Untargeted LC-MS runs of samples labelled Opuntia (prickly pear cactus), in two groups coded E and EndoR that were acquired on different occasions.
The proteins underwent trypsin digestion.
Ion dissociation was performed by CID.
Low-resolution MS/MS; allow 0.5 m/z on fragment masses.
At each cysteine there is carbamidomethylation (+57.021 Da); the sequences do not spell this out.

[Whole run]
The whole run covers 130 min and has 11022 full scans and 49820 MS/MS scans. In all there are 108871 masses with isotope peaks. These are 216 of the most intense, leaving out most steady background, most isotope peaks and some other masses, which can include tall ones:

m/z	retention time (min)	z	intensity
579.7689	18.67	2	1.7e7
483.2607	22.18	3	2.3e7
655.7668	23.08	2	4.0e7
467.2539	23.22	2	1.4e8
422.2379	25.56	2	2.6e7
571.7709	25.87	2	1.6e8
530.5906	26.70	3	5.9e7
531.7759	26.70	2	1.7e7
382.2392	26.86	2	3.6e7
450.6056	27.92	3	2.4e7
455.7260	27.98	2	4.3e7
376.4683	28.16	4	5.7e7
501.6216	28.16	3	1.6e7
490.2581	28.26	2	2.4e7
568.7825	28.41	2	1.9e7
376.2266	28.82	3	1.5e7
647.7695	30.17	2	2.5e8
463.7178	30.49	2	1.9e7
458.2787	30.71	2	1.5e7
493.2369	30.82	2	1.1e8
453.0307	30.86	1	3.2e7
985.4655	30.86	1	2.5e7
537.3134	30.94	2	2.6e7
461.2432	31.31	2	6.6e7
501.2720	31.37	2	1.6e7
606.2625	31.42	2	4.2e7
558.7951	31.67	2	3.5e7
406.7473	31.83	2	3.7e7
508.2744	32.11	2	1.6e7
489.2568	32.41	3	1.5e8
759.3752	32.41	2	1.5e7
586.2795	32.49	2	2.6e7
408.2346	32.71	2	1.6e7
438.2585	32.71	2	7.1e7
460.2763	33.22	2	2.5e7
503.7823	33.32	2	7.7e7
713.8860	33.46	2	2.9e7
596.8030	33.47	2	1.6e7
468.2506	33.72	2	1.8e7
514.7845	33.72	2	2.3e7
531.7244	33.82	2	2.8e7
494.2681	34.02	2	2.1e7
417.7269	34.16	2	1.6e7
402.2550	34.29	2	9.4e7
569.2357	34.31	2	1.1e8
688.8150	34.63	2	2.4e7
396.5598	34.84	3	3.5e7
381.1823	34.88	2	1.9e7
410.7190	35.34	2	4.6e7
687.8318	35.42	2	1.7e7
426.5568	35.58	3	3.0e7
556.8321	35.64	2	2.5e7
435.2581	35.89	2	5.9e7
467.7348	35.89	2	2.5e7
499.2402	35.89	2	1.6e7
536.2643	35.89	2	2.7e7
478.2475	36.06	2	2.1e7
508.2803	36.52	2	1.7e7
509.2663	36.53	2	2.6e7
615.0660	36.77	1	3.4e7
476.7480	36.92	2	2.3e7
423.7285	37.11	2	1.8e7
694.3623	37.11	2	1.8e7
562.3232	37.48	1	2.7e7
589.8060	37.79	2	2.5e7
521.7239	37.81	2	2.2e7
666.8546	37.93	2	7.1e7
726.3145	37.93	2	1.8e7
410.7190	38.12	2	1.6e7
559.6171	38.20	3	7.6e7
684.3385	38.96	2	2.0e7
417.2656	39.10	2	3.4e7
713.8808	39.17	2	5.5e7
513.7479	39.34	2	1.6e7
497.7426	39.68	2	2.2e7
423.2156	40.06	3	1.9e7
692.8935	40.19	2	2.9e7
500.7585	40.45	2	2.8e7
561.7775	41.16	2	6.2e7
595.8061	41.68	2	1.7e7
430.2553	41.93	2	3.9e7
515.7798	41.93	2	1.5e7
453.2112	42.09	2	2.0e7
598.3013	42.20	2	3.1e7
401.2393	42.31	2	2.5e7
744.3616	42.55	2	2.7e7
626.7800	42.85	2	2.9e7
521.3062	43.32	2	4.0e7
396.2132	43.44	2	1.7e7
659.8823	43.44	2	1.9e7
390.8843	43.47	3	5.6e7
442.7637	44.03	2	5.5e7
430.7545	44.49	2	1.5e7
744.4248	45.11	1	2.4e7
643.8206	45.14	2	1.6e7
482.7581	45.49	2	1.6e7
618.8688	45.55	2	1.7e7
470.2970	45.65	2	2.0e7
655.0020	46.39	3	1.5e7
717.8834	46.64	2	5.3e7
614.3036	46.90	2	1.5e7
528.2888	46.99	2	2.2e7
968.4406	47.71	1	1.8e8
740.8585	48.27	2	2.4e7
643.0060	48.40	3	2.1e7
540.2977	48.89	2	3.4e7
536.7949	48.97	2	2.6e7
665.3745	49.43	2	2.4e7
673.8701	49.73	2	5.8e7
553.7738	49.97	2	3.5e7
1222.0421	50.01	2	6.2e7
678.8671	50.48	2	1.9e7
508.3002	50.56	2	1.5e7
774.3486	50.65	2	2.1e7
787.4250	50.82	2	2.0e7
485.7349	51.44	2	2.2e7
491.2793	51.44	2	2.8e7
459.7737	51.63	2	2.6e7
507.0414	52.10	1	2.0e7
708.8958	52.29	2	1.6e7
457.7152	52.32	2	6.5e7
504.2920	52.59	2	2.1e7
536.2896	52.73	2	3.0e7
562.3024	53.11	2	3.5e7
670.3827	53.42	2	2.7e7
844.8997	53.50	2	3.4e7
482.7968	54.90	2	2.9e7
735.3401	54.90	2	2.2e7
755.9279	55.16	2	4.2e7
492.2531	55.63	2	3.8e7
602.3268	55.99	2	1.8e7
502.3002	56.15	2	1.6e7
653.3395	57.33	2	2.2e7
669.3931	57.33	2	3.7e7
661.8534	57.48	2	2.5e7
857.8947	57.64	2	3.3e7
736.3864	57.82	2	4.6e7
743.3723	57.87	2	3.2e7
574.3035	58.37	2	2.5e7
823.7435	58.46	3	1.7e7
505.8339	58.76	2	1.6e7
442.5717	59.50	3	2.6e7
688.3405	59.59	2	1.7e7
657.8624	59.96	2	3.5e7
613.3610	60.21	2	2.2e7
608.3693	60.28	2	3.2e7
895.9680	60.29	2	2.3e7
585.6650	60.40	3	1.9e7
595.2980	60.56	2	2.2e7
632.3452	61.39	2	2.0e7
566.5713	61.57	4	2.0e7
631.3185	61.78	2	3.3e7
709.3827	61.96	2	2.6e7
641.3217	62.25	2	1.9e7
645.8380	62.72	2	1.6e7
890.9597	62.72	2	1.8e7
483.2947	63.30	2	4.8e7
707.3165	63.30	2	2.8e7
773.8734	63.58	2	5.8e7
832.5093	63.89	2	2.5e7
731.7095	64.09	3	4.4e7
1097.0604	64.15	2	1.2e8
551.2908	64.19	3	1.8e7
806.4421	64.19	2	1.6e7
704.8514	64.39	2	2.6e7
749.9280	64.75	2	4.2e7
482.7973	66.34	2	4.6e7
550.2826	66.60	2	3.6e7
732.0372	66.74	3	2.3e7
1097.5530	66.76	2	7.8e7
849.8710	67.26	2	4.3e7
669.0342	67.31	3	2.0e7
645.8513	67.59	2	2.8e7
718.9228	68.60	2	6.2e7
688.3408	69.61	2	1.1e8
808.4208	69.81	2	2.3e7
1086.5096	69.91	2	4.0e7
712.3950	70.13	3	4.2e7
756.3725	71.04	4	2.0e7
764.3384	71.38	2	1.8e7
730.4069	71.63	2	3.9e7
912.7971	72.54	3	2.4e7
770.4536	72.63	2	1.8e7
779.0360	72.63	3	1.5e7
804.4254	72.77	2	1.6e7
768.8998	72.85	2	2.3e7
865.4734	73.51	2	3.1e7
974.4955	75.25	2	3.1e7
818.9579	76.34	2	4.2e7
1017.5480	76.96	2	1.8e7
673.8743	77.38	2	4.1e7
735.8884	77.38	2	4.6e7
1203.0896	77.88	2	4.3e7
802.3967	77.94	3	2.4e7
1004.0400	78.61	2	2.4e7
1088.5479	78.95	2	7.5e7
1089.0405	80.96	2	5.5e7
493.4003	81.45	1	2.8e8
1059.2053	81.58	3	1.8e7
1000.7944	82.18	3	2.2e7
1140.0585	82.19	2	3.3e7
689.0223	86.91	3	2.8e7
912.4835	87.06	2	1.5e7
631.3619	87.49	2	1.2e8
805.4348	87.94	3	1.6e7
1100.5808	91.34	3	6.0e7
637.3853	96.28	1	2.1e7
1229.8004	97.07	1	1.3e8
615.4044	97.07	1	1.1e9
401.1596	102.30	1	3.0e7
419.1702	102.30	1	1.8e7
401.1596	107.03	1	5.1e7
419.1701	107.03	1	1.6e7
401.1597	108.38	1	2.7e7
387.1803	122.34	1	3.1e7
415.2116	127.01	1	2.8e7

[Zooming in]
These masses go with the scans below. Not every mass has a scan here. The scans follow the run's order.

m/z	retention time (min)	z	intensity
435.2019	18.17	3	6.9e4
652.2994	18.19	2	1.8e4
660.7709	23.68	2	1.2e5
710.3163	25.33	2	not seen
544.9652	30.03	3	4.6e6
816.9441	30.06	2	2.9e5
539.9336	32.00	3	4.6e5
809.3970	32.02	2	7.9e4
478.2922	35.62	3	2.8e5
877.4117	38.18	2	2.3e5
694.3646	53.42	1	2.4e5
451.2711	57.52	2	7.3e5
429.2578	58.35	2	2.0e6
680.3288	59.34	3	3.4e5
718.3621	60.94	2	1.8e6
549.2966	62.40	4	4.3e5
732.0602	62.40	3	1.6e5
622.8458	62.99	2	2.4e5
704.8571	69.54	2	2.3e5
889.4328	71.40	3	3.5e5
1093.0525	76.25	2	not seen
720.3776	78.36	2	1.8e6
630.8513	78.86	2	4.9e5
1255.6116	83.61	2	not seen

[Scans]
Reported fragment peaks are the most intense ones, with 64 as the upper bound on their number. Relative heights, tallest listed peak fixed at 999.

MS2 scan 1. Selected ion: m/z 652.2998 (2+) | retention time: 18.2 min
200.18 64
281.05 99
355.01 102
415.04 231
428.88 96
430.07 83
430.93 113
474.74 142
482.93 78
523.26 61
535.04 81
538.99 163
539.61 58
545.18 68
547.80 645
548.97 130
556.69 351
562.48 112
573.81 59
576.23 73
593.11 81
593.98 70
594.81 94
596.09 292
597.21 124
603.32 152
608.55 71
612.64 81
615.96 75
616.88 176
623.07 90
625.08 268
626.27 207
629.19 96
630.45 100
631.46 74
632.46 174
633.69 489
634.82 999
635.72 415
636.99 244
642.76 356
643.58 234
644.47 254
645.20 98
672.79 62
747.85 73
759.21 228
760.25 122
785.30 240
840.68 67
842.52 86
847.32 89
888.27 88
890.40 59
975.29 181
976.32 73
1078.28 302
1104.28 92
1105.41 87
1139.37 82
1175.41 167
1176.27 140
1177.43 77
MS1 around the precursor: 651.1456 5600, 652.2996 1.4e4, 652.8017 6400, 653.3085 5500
Peak labels:
y6	596.09
y7	759.21
y8	888.27
y9	975.29
y10	1104.28
y11	1175.41
b2	200.18
b5	545.18
y6 13C	597.21
y7 13C	760.25
y9 13C	976.32
y11 13C	1176.27
Proposed sequence: KAESEYGSGYGR
Probability: 99%

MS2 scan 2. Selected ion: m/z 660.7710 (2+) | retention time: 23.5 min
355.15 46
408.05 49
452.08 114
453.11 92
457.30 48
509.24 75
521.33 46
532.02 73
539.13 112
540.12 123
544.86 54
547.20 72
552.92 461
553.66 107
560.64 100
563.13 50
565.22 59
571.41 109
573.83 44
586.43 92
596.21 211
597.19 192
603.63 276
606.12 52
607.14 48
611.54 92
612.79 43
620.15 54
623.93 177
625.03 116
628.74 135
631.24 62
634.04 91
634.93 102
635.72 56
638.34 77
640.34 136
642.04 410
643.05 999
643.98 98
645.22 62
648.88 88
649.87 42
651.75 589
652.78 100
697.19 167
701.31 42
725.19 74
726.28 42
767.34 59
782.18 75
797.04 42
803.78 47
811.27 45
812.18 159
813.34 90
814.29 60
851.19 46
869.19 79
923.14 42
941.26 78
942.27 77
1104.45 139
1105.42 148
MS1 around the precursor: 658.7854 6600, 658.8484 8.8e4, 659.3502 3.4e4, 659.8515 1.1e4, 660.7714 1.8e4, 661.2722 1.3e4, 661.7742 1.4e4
Peak labels:
y4	452.08
y5	539.13
y6	596.21
y7	697.19
y8	812.18
y9	941.26
y10	1104.45
y10^2+	552.92
b6	725.19
b7	782.18
b8	869.19
b5-H2O	606.12
b8-H2O	851.19
parent-H2O^2+	651.75
b6 13C	726.28
y8 13C	813.34
Proposed sequence: SEYEDTGSGYGR
Probability: 99%

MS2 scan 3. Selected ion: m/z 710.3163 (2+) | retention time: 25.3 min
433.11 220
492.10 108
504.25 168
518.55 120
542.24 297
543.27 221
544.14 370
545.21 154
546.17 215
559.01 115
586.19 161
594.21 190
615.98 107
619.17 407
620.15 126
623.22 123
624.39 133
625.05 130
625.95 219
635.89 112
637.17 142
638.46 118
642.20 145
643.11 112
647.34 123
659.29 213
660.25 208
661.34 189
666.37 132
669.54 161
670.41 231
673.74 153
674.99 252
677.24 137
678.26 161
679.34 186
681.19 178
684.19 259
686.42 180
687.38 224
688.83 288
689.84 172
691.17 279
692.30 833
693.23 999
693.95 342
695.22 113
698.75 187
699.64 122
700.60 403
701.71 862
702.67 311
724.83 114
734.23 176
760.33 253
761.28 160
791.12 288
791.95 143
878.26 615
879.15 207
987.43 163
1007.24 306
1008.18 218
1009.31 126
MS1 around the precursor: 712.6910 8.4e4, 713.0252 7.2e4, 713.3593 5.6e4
Peak labels:
y3	433.11
y5	619.17
y6	734.23
y8	878.26
y9	1007.24
y9^2+	504.25
b5	542.24
b10	987.43
y4-H2O	544.14
parent-H2O^2+	701.71
y4-H2O 13C	545.21
y5 13C	620.15
y8 13C	879.15
y9 13C	1008.18
Proposed sequence: AVEIESGDGEEER
Probability: 99%

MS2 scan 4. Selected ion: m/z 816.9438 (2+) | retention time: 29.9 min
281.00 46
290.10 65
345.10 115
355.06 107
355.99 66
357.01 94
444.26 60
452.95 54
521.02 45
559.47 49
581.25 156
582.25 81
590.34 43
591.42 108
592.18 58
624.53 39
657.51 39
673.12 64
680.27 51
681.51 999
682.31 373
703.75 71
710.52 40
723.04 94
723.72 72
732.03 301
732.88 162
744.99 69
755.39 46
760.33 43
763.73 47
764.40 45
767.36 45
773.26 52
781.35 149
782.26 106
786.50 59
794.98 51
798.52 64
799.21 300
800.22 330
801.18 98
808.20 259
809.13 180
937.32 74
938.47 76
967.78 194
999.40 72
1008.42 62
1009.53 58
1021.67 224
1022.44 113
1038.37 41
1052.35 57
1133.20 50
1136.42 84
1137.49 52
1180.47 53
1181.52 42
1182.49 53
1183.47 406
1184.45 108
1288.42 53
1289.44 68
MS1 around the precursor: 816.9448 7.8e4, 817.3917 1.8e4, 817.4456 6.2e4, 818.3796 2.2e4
Peak labels:
y3	345.10
y4	444.26
y5	581.25
y6	680.27
y8	937.32
y9	1008.42
y10	1136.42
y12^2+	681.51
y13^2+	732.03
y14^2+	767.36
b10	1052.35
b12	1288.42
y13-H2O^2+	723.04
y10 13C	1137.49
Proposed sequence: VATPQQAQEVHVAVR
Probability: 99%

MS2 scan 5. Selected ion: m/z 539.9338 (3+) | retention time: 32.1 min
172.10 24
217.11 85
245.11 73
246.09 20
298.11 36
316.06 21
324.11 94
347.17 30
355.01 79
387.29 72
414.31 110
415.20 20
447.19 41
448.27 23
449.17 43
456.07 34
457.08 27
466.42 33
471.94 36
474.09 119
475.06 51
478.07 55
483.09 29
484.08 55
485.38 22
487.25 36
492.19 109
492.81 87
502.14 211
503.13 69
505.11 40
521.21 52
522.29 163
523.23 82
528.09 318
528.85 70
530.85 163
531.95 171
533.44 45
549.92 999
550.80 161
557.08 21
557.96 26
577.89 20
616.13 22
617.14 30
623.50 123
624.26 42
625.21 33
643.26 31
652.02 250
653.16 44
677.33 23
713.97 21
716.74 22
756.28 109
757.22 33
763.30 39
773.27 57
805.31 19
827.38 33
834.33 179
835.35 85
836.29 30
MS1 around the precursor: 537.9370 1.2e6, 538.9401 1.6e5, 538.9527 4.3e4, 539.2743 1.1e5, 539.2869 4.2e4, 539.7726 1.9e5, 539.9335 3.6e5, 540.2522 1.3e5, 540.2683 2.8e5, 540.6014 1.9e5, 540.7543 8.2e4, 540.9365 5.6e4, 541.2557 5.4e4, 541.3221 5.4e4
Peak labels:
y5	487.25
y8	827.38
y8^2+	414.31
y10^2+	549.92
y11^2+	623.50
y12^2+	652.02
b3	316.06
b3-H2O	298.11
y9^2+ or a5	492.19
b5-H2O or b9^2+	502.14
Proposed sequence: EGEGFDRPNEGAIVK
Probability: 99%

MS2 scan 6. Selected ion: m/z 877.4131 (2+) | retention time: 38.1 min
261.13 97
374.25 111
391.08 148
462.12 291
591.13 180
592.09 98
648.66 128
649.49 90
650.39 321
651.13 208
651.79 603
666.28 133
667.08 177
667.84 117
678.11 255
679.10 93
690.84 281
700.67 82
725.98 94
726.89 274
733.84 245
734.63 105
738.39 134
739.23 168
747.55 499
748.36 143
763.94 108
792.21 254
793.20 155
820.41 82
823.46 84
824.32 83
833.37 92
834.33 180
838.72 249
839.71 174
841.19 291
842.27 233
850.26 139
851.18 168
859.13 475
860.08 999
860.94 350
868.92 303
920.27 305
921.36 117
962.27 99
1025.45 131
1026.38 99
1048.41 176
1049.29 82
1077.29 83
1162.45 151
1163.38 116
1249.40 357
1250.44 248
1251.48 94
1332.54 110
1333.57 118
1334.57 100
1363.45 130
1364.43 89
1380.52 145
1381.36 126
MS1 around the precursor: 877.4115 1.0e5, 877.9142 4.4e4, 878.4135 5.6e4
Peak labels:
y3	391.08
y4	462.12
y5	591.13
y6	678.11
y7	792.21
y8	920.27
y9	1048.41
y10	1162.45
y11	1249.40
y12	1380.52
y12^2+	690.84
y13^2+	747.55
b2	261.13
b3	374.25
b7	834.33
b8	962.27
b12 or y12-NH3	1363.45
y6 13C	679.10
y7 13C	793.20
y8 13C	921.36
y9 13C	1049.29
y11 13C	1250.44
y12 13C	1381.36
Proposed sequence: IFIMSNQQNSEASER
Probability: 99%

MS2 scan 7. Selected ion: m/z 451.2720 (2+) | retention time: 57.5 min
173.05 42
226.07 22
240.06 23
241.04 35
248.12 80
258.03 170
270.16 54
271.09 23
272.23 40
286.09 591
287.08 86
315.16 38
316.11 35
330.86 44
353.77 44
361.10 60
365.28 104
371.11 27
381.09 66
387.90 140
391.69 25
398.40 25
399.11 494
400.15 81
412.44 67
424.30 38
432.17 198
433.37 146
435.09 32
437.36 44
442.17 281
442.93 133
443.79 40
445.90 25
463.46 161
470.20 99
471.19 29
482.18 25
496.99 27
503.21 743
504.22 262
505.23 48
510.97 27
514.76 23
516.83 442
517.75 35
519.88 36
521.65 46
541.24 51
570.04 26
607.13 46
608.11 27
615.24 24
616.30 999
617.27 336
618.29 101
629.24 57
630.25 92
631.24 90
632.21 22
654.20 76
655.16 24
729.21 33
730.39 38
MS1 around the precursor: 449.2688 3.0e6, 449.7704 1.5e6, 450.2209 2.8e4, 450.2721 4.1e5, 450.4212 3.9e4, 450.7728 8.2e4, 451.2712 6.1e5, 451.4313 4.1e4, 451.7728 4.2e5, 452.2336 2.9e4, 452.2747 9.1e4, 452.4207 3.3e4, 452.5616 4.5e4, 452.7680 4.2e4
Peak labels:
y2	248.12
y3	361.10
y4	432.17
y5	503.21
y6	616.30
y7^2+	365.28
b2	173.05
b3	286.09
b4	399.11
b5	470.20
b6	541.24
b7	654.20
b4-H2O	381.09
a3	258.03
b4 13C	400.15
b5 13C	471.19
y5 13C	504.22
y6 13C	617.27
b7 13C	655.16
Proposed sequence: DGLLAALTK
Probability: 99%

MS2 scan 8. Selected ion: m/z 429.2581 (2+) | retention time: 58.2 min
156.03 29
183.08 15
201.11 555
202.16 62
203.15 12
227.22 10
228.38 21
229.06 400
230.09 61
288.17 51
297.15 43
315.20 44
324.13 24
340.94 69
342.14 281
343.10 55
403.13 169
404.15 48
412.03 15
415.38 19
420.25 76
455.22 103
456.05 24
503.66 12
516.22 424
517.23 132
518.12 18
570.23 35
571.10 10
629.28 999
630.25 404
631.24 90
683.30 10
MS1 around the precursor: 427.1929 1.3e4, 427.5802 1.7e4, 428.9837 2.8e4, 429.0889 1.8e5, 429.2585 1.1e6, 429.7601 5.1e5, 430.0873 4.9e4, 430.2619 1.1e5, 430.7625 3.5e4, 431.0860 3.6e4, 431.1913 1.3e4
Peak labels:
y2	288.17
y3	403.13
y4	516.22
y5	629.28
y5^2+	315.20
b2	229.06
b3	342.14
b4	455.22
b5	570.23
b6	683.30
b3-H2O	324.13
a2	201.11
parent-H2O^2+	420.25
y3 13C	404.15
b4 13C	456.05
y4 13C	517.23
b5 13C	571.10
y5 13C	630.25
Proposed sequence: DILLDLR
Probability: 80%
Other contenders: DLLLDLR - 20%
The sequence fits with Ile and with Leu.

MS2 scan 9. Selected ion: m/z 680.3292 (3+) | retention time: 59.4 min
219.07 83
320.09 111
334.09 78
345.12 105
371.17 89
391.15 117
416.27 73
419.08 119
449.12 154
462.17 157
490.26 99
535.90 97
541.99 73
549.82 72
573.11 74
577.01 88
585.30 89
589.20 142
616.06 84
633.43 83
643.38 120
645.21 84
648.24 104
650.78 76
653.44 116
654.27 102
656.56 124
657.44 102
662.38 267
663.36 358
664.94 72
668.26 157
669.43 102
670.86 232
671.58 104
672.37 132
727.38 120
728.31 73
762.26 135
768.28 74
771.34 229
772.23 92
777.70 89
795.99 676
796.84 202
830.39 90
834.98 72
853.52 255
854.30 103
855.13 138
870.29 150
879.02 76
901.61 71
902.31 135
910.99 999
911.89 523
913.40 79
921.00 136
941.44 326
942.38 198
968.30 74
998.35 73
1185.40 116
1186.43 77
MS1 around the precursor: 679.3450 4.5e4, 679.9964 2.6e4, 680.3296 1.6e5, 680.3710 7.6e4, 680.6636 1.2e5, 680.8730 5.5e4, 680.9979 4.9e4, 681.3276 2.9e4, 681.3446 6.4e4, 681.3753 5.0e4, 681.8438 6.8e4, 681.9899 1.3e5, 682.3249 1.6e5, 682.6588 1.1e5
Peak labels:
y3	371.17
y5	585.30
y10^2+	577.01
y11^2+	633.43
y14^2+	795.99
y15^2+	853.52
y16^2+	910.99
b2	219.07
b3	334.09
b4	449.12
b14^2+	777.70
b15^2+	834.98
b14-H2O^2+	768.28
b12-H2O^2+ or y6-H2O	668.26
Proposed sequence: AFDDPDIIHVDDTVDPVR
Probability: 90%

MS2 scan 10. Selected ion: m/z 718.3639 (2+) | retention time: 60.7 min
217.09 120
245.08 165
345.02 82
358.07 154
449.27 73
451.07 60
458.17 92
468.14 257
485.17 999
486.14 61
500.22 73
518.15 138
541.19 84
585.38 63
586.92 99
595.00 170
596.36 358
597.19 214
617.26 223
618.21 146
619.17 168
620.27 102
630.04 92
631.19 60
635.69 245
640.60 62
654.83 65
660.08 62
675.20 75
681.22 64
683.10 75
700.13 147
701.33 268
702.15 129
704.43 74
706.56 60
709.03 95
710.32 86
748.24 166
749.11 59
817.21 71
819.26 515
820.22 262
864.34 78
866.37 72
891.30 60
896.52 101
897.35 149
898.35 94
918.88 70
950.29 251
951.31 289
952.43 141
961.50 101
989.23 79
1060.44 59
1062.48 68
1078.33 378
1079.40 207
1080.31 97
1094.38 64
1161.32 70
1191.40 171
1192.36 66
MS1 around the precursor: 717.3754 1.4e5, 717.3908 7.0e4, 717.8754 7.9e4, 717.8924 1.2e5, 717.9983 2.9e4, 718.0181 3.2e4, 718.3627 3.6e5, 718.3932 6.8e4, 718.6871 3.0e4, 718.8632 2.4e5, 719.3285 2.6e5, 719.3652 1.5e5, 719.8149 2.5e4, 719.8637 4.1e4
Peak labels:
y4	518.15
y5	619.17
y6	748.24
y7	819.26
y8	950.29
y9	1078.33
y10	1191.40
y10^2+	596.36
b2	245.08
b3	358.07
b4	486.14
b5	617.26
b7	817.21
y4-H2O	500.22
y9-H2O	1060.44
b4-H2O	468.14
a2	217.09
a4	458.17
parent-H2O^2+	709.03
y6 13C	749.11
y7 13C	820.22
y9 13C	1079.40
y10 13C	1192.36
Proposed sequence: MLIQMAETELEK
Probability: 99%

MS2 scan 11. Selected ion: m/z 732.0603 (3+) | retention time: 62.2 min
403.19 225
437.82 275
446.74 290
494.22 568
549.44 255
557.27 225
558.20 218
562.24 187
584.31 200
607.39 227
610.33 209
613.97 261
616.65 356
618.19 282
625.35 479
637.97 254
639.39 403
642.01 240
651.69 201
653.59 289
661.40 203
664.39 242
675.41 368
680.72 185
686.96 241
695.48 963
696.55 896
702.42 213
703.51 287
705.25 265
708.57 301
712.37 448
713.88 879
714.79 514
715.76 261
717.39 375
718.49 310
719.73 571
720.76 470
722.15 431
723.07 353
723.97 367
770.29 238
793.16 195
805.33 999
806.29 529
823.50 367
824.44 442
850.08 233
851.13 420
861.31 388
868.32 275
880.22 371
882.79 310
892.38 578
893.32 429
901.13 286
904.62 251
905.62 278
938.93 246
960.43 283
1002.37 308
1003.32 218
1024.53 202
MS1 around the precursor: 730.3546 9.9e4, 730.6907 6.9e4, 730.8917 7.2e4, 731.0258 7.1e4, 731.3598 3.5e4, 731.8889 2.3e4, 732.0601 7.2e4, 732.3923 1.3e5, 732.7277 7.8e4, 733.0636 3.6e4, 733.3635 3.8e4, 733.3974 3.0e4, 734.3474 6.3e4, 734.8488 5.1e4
Peak labels:
y4	494.22
y5	607.39
y6	708.57
y7	805.33
y7^2+	403.19
y8	892.38
y8^2+	446.74
y13^2+	713.88
y17^3+	618.19
b7	868.32
b11^2+	651.69
b12^2+	695.48
b15^2+	851.13
b18^2+	1024.53
y7 13C	806.29
Proposed sequence: WRPLTDVVDGYSPTLPHLK
Probability: 99%

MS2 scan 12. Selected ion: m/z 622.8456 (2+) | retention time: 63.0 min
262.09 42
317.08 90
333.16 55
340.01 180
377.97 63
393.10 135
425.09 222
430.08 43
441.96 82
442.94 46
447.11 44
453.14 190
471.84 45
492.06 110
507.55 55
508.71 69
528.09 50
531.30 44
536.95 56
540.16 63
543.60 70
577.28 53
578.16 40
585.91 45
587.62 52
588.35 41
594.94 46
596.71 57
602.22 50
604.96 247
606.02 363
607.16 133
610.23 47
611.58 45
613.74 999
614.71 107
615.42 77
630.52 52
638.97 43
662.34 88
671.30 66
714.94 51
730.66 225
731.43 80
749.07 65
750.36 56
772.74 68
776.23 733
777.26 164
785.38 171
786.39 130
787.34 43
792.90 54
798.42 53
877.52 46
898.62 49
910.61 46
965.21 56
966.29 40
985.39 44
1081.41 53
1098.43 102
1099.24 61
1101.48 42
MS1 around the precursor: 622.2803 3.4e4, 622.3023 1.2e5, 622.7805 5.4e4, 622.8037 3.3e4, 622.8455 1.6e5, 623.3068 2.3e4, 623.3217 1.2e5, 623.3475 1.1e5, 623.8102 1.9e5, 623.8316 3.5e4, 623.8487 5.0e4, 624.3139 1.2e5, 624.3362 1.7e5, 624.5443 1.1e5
Peak labels:
y3	317.08
y4	430.08
y6	671.30
y7	785.38
y7^2+	393.10
b10	985.39
b11	1098.43
b5-H2O	441.96
b11-NH3	1081.41
parent-H2O^2+	613.74
b11 13C	1099.24
Proposed sequence: DGSSINQLLGIK
Probability: 99%

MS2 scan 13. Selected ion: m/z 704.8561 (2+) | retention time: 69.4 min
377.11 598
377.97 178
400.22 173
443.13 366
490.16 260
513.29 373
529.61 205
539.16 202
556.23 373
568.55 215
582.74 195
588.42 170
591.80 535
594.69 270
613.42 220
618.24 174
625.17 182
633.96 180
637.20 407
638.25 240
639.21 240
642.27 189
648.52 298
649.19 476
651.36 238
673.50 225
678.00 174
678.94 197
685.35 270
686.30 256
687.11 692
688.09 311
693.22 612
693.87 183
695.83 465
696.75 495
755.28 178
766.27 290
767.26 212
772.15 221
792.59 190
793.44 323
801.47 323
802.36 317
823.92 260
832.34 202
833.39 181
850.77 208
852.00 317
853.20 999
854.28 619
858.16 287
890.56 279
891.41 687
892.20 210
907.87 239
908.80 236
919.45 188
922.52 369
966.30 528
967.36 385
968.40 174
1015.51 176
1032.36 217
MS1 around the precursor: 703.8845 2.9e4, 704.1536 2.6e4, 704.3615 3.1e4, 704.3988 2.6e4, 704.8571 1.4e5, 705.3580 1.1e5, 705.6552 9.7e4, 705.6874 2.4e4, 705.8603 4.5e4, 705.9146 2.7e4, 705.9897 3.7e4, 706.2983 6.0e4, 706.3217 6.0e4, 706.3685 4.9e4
Peak labels:
y3	377.11
y4	490.16
y5	637.20
y6	766.27
y7	853.20
y8	966.30
b4	443.13
b5	556.23
b8	919.45
b9	1032.36
b5-NH3	539.16
b6-H2O	625.17
b7-NH3	755.28
parent-H2O^2+	695.83
y3 13C	377.97
y7 13C	854.28
y8 13C	967.36
Proposed sequence: NTNLLSEFISDR
Probability: 99%

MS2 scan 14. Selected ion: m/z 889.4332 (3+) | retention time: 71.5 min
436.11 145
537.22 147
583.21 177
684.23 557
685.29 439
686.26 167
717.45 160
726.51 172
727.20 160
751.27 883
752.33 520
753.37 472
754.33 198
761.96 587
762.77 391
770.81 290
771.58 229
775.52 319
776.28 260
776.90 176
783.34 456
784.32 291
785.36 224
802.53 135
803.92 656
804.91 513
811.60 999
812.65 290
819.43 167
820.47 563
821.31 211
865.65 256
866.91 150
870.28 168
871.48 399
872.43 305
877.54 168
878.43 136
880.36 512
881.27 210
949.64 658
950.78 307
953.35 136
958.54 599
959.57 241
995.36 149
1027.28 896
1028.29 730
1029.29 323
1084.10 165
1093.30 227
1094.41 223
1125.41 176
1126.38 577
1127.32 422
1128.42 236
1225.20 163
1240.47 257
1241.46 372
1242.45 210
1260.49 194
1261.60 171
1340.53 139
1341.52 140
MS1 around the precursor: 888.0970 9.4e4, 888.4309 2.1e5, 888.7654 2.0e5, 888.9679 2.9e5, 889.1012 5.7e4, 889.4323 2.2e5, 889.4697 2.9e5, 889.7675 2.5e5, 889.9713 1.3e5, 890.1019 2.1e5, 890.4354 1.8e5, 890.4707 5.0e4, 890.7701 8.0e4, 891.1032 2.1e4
Peak labels:
y7	751.27
y8	880.36
y9	1027.28
y10	1126.38
y16^2+	870.28
b14^2+	770.81
b15^2+	820.47
b17^2+	958.54
b22^2+	1225.20
b23^2+	1260.49
b13-H2O^2+	726.51
y22^3+ or b15-H2O^2+	811.60
y7 13C	752.33
y8 13C	881.27
y9 13C	1028.29
y10 13C	1127.32
Proposed sequence: AYHEQISVPEITTAVFEPSSMMAK
Probability: 75%
Other contenders: AYHEQLSVPEITTAVFEPSSMMAK - 15%
The sequence fits with Ile and with Leu.

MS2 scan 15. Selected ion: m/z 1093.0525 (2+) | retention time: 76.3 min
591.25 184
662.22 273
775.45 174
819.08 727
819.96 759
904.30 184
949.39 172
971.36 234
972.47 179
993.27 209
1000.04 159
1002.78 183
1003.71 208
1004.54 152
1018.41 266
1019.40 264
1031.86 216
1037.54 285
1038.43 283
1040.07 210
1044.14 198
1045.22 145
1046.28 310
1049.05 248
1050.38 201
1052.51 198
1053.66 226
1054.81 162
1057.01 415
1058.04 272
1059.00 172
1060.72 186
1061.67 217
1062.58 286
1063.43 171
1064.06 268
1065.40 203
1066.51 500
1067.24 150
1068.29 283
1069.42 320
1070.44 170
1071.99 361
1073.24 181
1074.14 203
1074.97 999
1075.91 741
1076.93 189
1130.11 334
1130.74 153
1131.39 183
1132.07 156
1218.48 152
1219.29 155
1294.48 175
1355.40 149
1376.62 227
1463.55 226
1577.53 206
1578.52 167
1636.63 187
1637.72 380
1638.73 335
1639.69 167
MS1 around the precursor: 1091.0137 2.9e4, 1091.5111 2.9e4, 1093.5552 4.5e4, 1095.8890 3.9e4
Peak labels:
y5	591.25
y6	662.22
y7	775.45
y8	904.30
y9	1018.41
y11	1218.48
y13	1376.62
y14	1463.55
y15	1577.53
b9-H2O	949.39
y15 13C	1578.52
Proposed sequence: VVYFVNSGTEANELATLMAR
Probability: 90%

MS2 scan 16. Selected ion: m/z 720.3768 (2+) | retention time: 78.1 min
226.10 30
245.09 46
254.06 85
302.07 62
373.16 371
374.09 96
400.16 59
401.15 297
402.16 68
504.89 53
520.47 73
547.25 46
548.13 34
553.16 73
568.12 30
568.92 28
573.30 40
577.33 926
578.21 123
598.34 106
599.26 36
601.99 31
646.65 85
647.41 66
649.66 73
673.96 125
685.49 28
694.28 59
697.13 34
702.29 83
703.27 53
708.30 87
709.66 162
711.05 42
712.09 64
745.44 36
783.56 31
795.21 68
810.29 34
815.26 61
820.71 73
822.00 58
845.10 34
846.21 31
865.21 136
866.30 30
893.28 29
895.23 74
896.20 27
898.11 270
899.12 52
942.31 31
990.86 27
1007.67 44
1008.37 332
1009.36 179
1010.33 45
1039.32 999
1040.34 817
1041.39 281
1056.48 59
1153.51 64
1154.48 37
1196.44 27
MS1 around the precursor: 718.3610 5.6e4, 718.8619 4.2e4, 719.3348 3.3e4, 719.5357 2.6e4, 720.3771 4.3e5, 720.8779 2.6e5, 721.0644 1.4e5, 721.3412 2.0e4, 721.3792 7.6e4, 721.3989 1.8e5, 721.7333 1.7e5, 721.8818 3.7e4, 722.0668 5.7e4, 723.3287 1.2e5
Peak labels:
y3	400.16
y4	547.25
y5	694.28
y6	795.21
y7	942.31
y8	1039.32
y10^2+	598.34
y11^2+	646.65
b2	245.09
b3	302.07
b4	401.15
b8	893.28
a4	373.16
a8	865.21
b4 13C	402.16
Proposed sequence: FPGVPFTFFPQR
Probability: 99%

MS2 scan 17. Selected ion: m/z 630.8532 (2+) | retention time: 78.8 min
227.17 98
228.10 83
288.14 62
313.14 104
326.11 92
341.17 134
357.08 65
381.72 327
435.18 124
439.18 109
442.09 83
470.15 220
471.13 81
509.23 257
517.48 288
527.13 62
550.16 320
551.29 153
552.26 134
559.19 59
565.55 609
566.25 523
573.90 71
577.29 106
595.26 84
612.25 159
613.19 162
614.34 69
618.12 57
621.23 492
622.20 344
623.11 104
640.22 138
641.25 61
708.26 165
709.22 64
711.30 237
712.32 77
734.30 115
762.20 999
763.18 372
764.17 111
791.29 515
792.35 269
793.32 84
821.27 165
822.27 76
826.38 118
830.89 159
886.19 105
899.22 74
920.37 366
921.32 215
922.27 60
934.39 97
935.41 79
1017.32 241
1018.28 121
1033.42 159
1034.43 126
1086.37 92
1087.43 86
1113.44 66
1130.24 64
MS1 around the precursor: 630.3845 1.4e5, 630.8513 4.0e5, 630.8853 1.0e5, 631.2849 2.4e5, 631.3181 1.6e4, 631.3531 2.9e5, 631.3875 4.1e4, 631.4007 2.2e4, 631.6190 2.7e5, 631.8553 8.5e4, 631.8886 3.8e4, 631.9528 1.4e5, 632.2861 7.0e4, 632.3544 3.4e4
Peak labels:
y2	288.14
y3	435.18
y4	550.16
y5	621.23
y6	734.30
y7	791.29
y8	920.37
y9	1033.42
y9^2+	517.48
y10^2+	573.90
b4	341.17
b5	470.15
b6	527.13
b7	640.22
b8	711.30
b9	826.38
b11	1086.37
b6-H2O	509.23
a4	313.14
a5	442.09
a7	612.25
b5 13C	471.13
y4 13C	551.29
b7 13C	641.25
b8 13C	712.32
y7 13C	792.35
y8 13C	921.32
y9 13C	1034.43
Proposed sequence: GGLIEGIADFIR
Probability: 99%

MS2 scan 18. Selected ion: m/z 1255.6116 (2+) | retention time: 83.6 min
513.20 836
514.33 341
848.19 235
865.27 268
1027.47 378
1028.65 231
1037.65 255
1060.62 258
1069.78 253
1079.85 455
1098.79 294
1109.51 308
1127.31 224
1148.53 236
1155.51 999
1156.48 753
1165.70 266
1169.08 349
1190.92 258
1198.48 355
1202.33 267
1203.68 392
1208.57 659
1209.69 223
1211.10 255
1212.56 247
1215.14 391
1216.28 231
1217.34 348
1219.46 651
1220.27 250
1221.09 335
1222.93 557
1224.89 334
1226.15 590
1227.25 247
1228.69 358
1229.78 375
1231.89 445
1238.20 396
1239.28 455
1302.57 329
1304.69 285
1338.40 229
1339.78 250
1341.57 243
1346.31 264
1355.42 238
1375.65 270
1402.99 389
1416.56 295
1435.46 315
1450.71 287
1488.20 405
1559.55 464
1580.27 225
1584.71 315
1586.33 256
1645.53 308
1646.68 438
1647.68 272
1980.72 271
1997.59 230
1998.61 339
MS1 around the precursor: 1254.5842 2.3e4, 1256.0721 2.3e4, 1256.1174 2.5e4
Peak labels:
y4	513.20
y9	1027.47
y10	1098.79
y11	1155.51
y12	1302.57
y21^2+	1190.92
b10	1208.57
b11	1355.42
b14	1584.71
b11-NH3	1338.40
b18-NH3	1980.72
y4 13C	514.33
y9 13C	1028.65
y11 13C	1156.48
b10 13C	1209.69
Proposed sequence: EEIGEENFFLFGATADQVPQLR
Probability: 90%

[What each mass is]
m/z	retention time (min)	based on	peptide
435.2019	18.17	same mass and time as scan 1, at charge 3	KAESEYGSGYGR
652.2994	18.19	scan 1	KAESEYGSGYGR
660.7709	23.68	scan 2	SEYEDTGSGYGR
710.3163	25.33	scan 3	AVEIESGDGEEER
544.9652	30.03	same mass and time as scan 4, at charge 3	VATPQQAQEVHVAVR
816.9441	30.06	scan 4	VATPQQAQEVHVAVR
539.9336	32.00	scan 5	EGEGFDRPNEGAIVK
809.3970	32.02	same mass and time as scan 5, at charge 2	EGEGFDRPNEGAIVK
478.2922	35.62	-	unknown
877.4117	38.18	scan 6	IFIMSNQQNSEASER
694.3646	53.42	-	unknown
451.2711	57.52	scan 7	DGLLAALTK
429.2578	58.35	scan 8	DILLDLR (I or L uncertain)
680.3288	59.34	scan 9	AFDDPDIIHVDDTVDPVR
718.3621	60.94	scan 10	MLIQMAETELEK
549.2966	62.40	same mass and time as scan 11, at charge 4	WRPLTDVVDGYSPTLPHLK
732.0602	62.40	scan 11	WRPLTDVVDGYSPTLPHLK
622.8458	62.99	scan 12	DGSSINQLLGIK
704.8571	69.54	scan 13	NTNLLSEFISDR
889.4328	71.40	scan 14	AYHEQISVPEITTAVFEPSSMMAK (I or L uncertain)
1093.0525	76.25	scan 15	VVYFVNSGTEANELATLMAR
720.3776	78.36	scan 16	FPGVPFTFFPQR
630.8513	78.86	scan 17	GGLIEGIADFIR
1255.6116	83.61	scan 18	EEIGEENFFLFGATADQVPQLR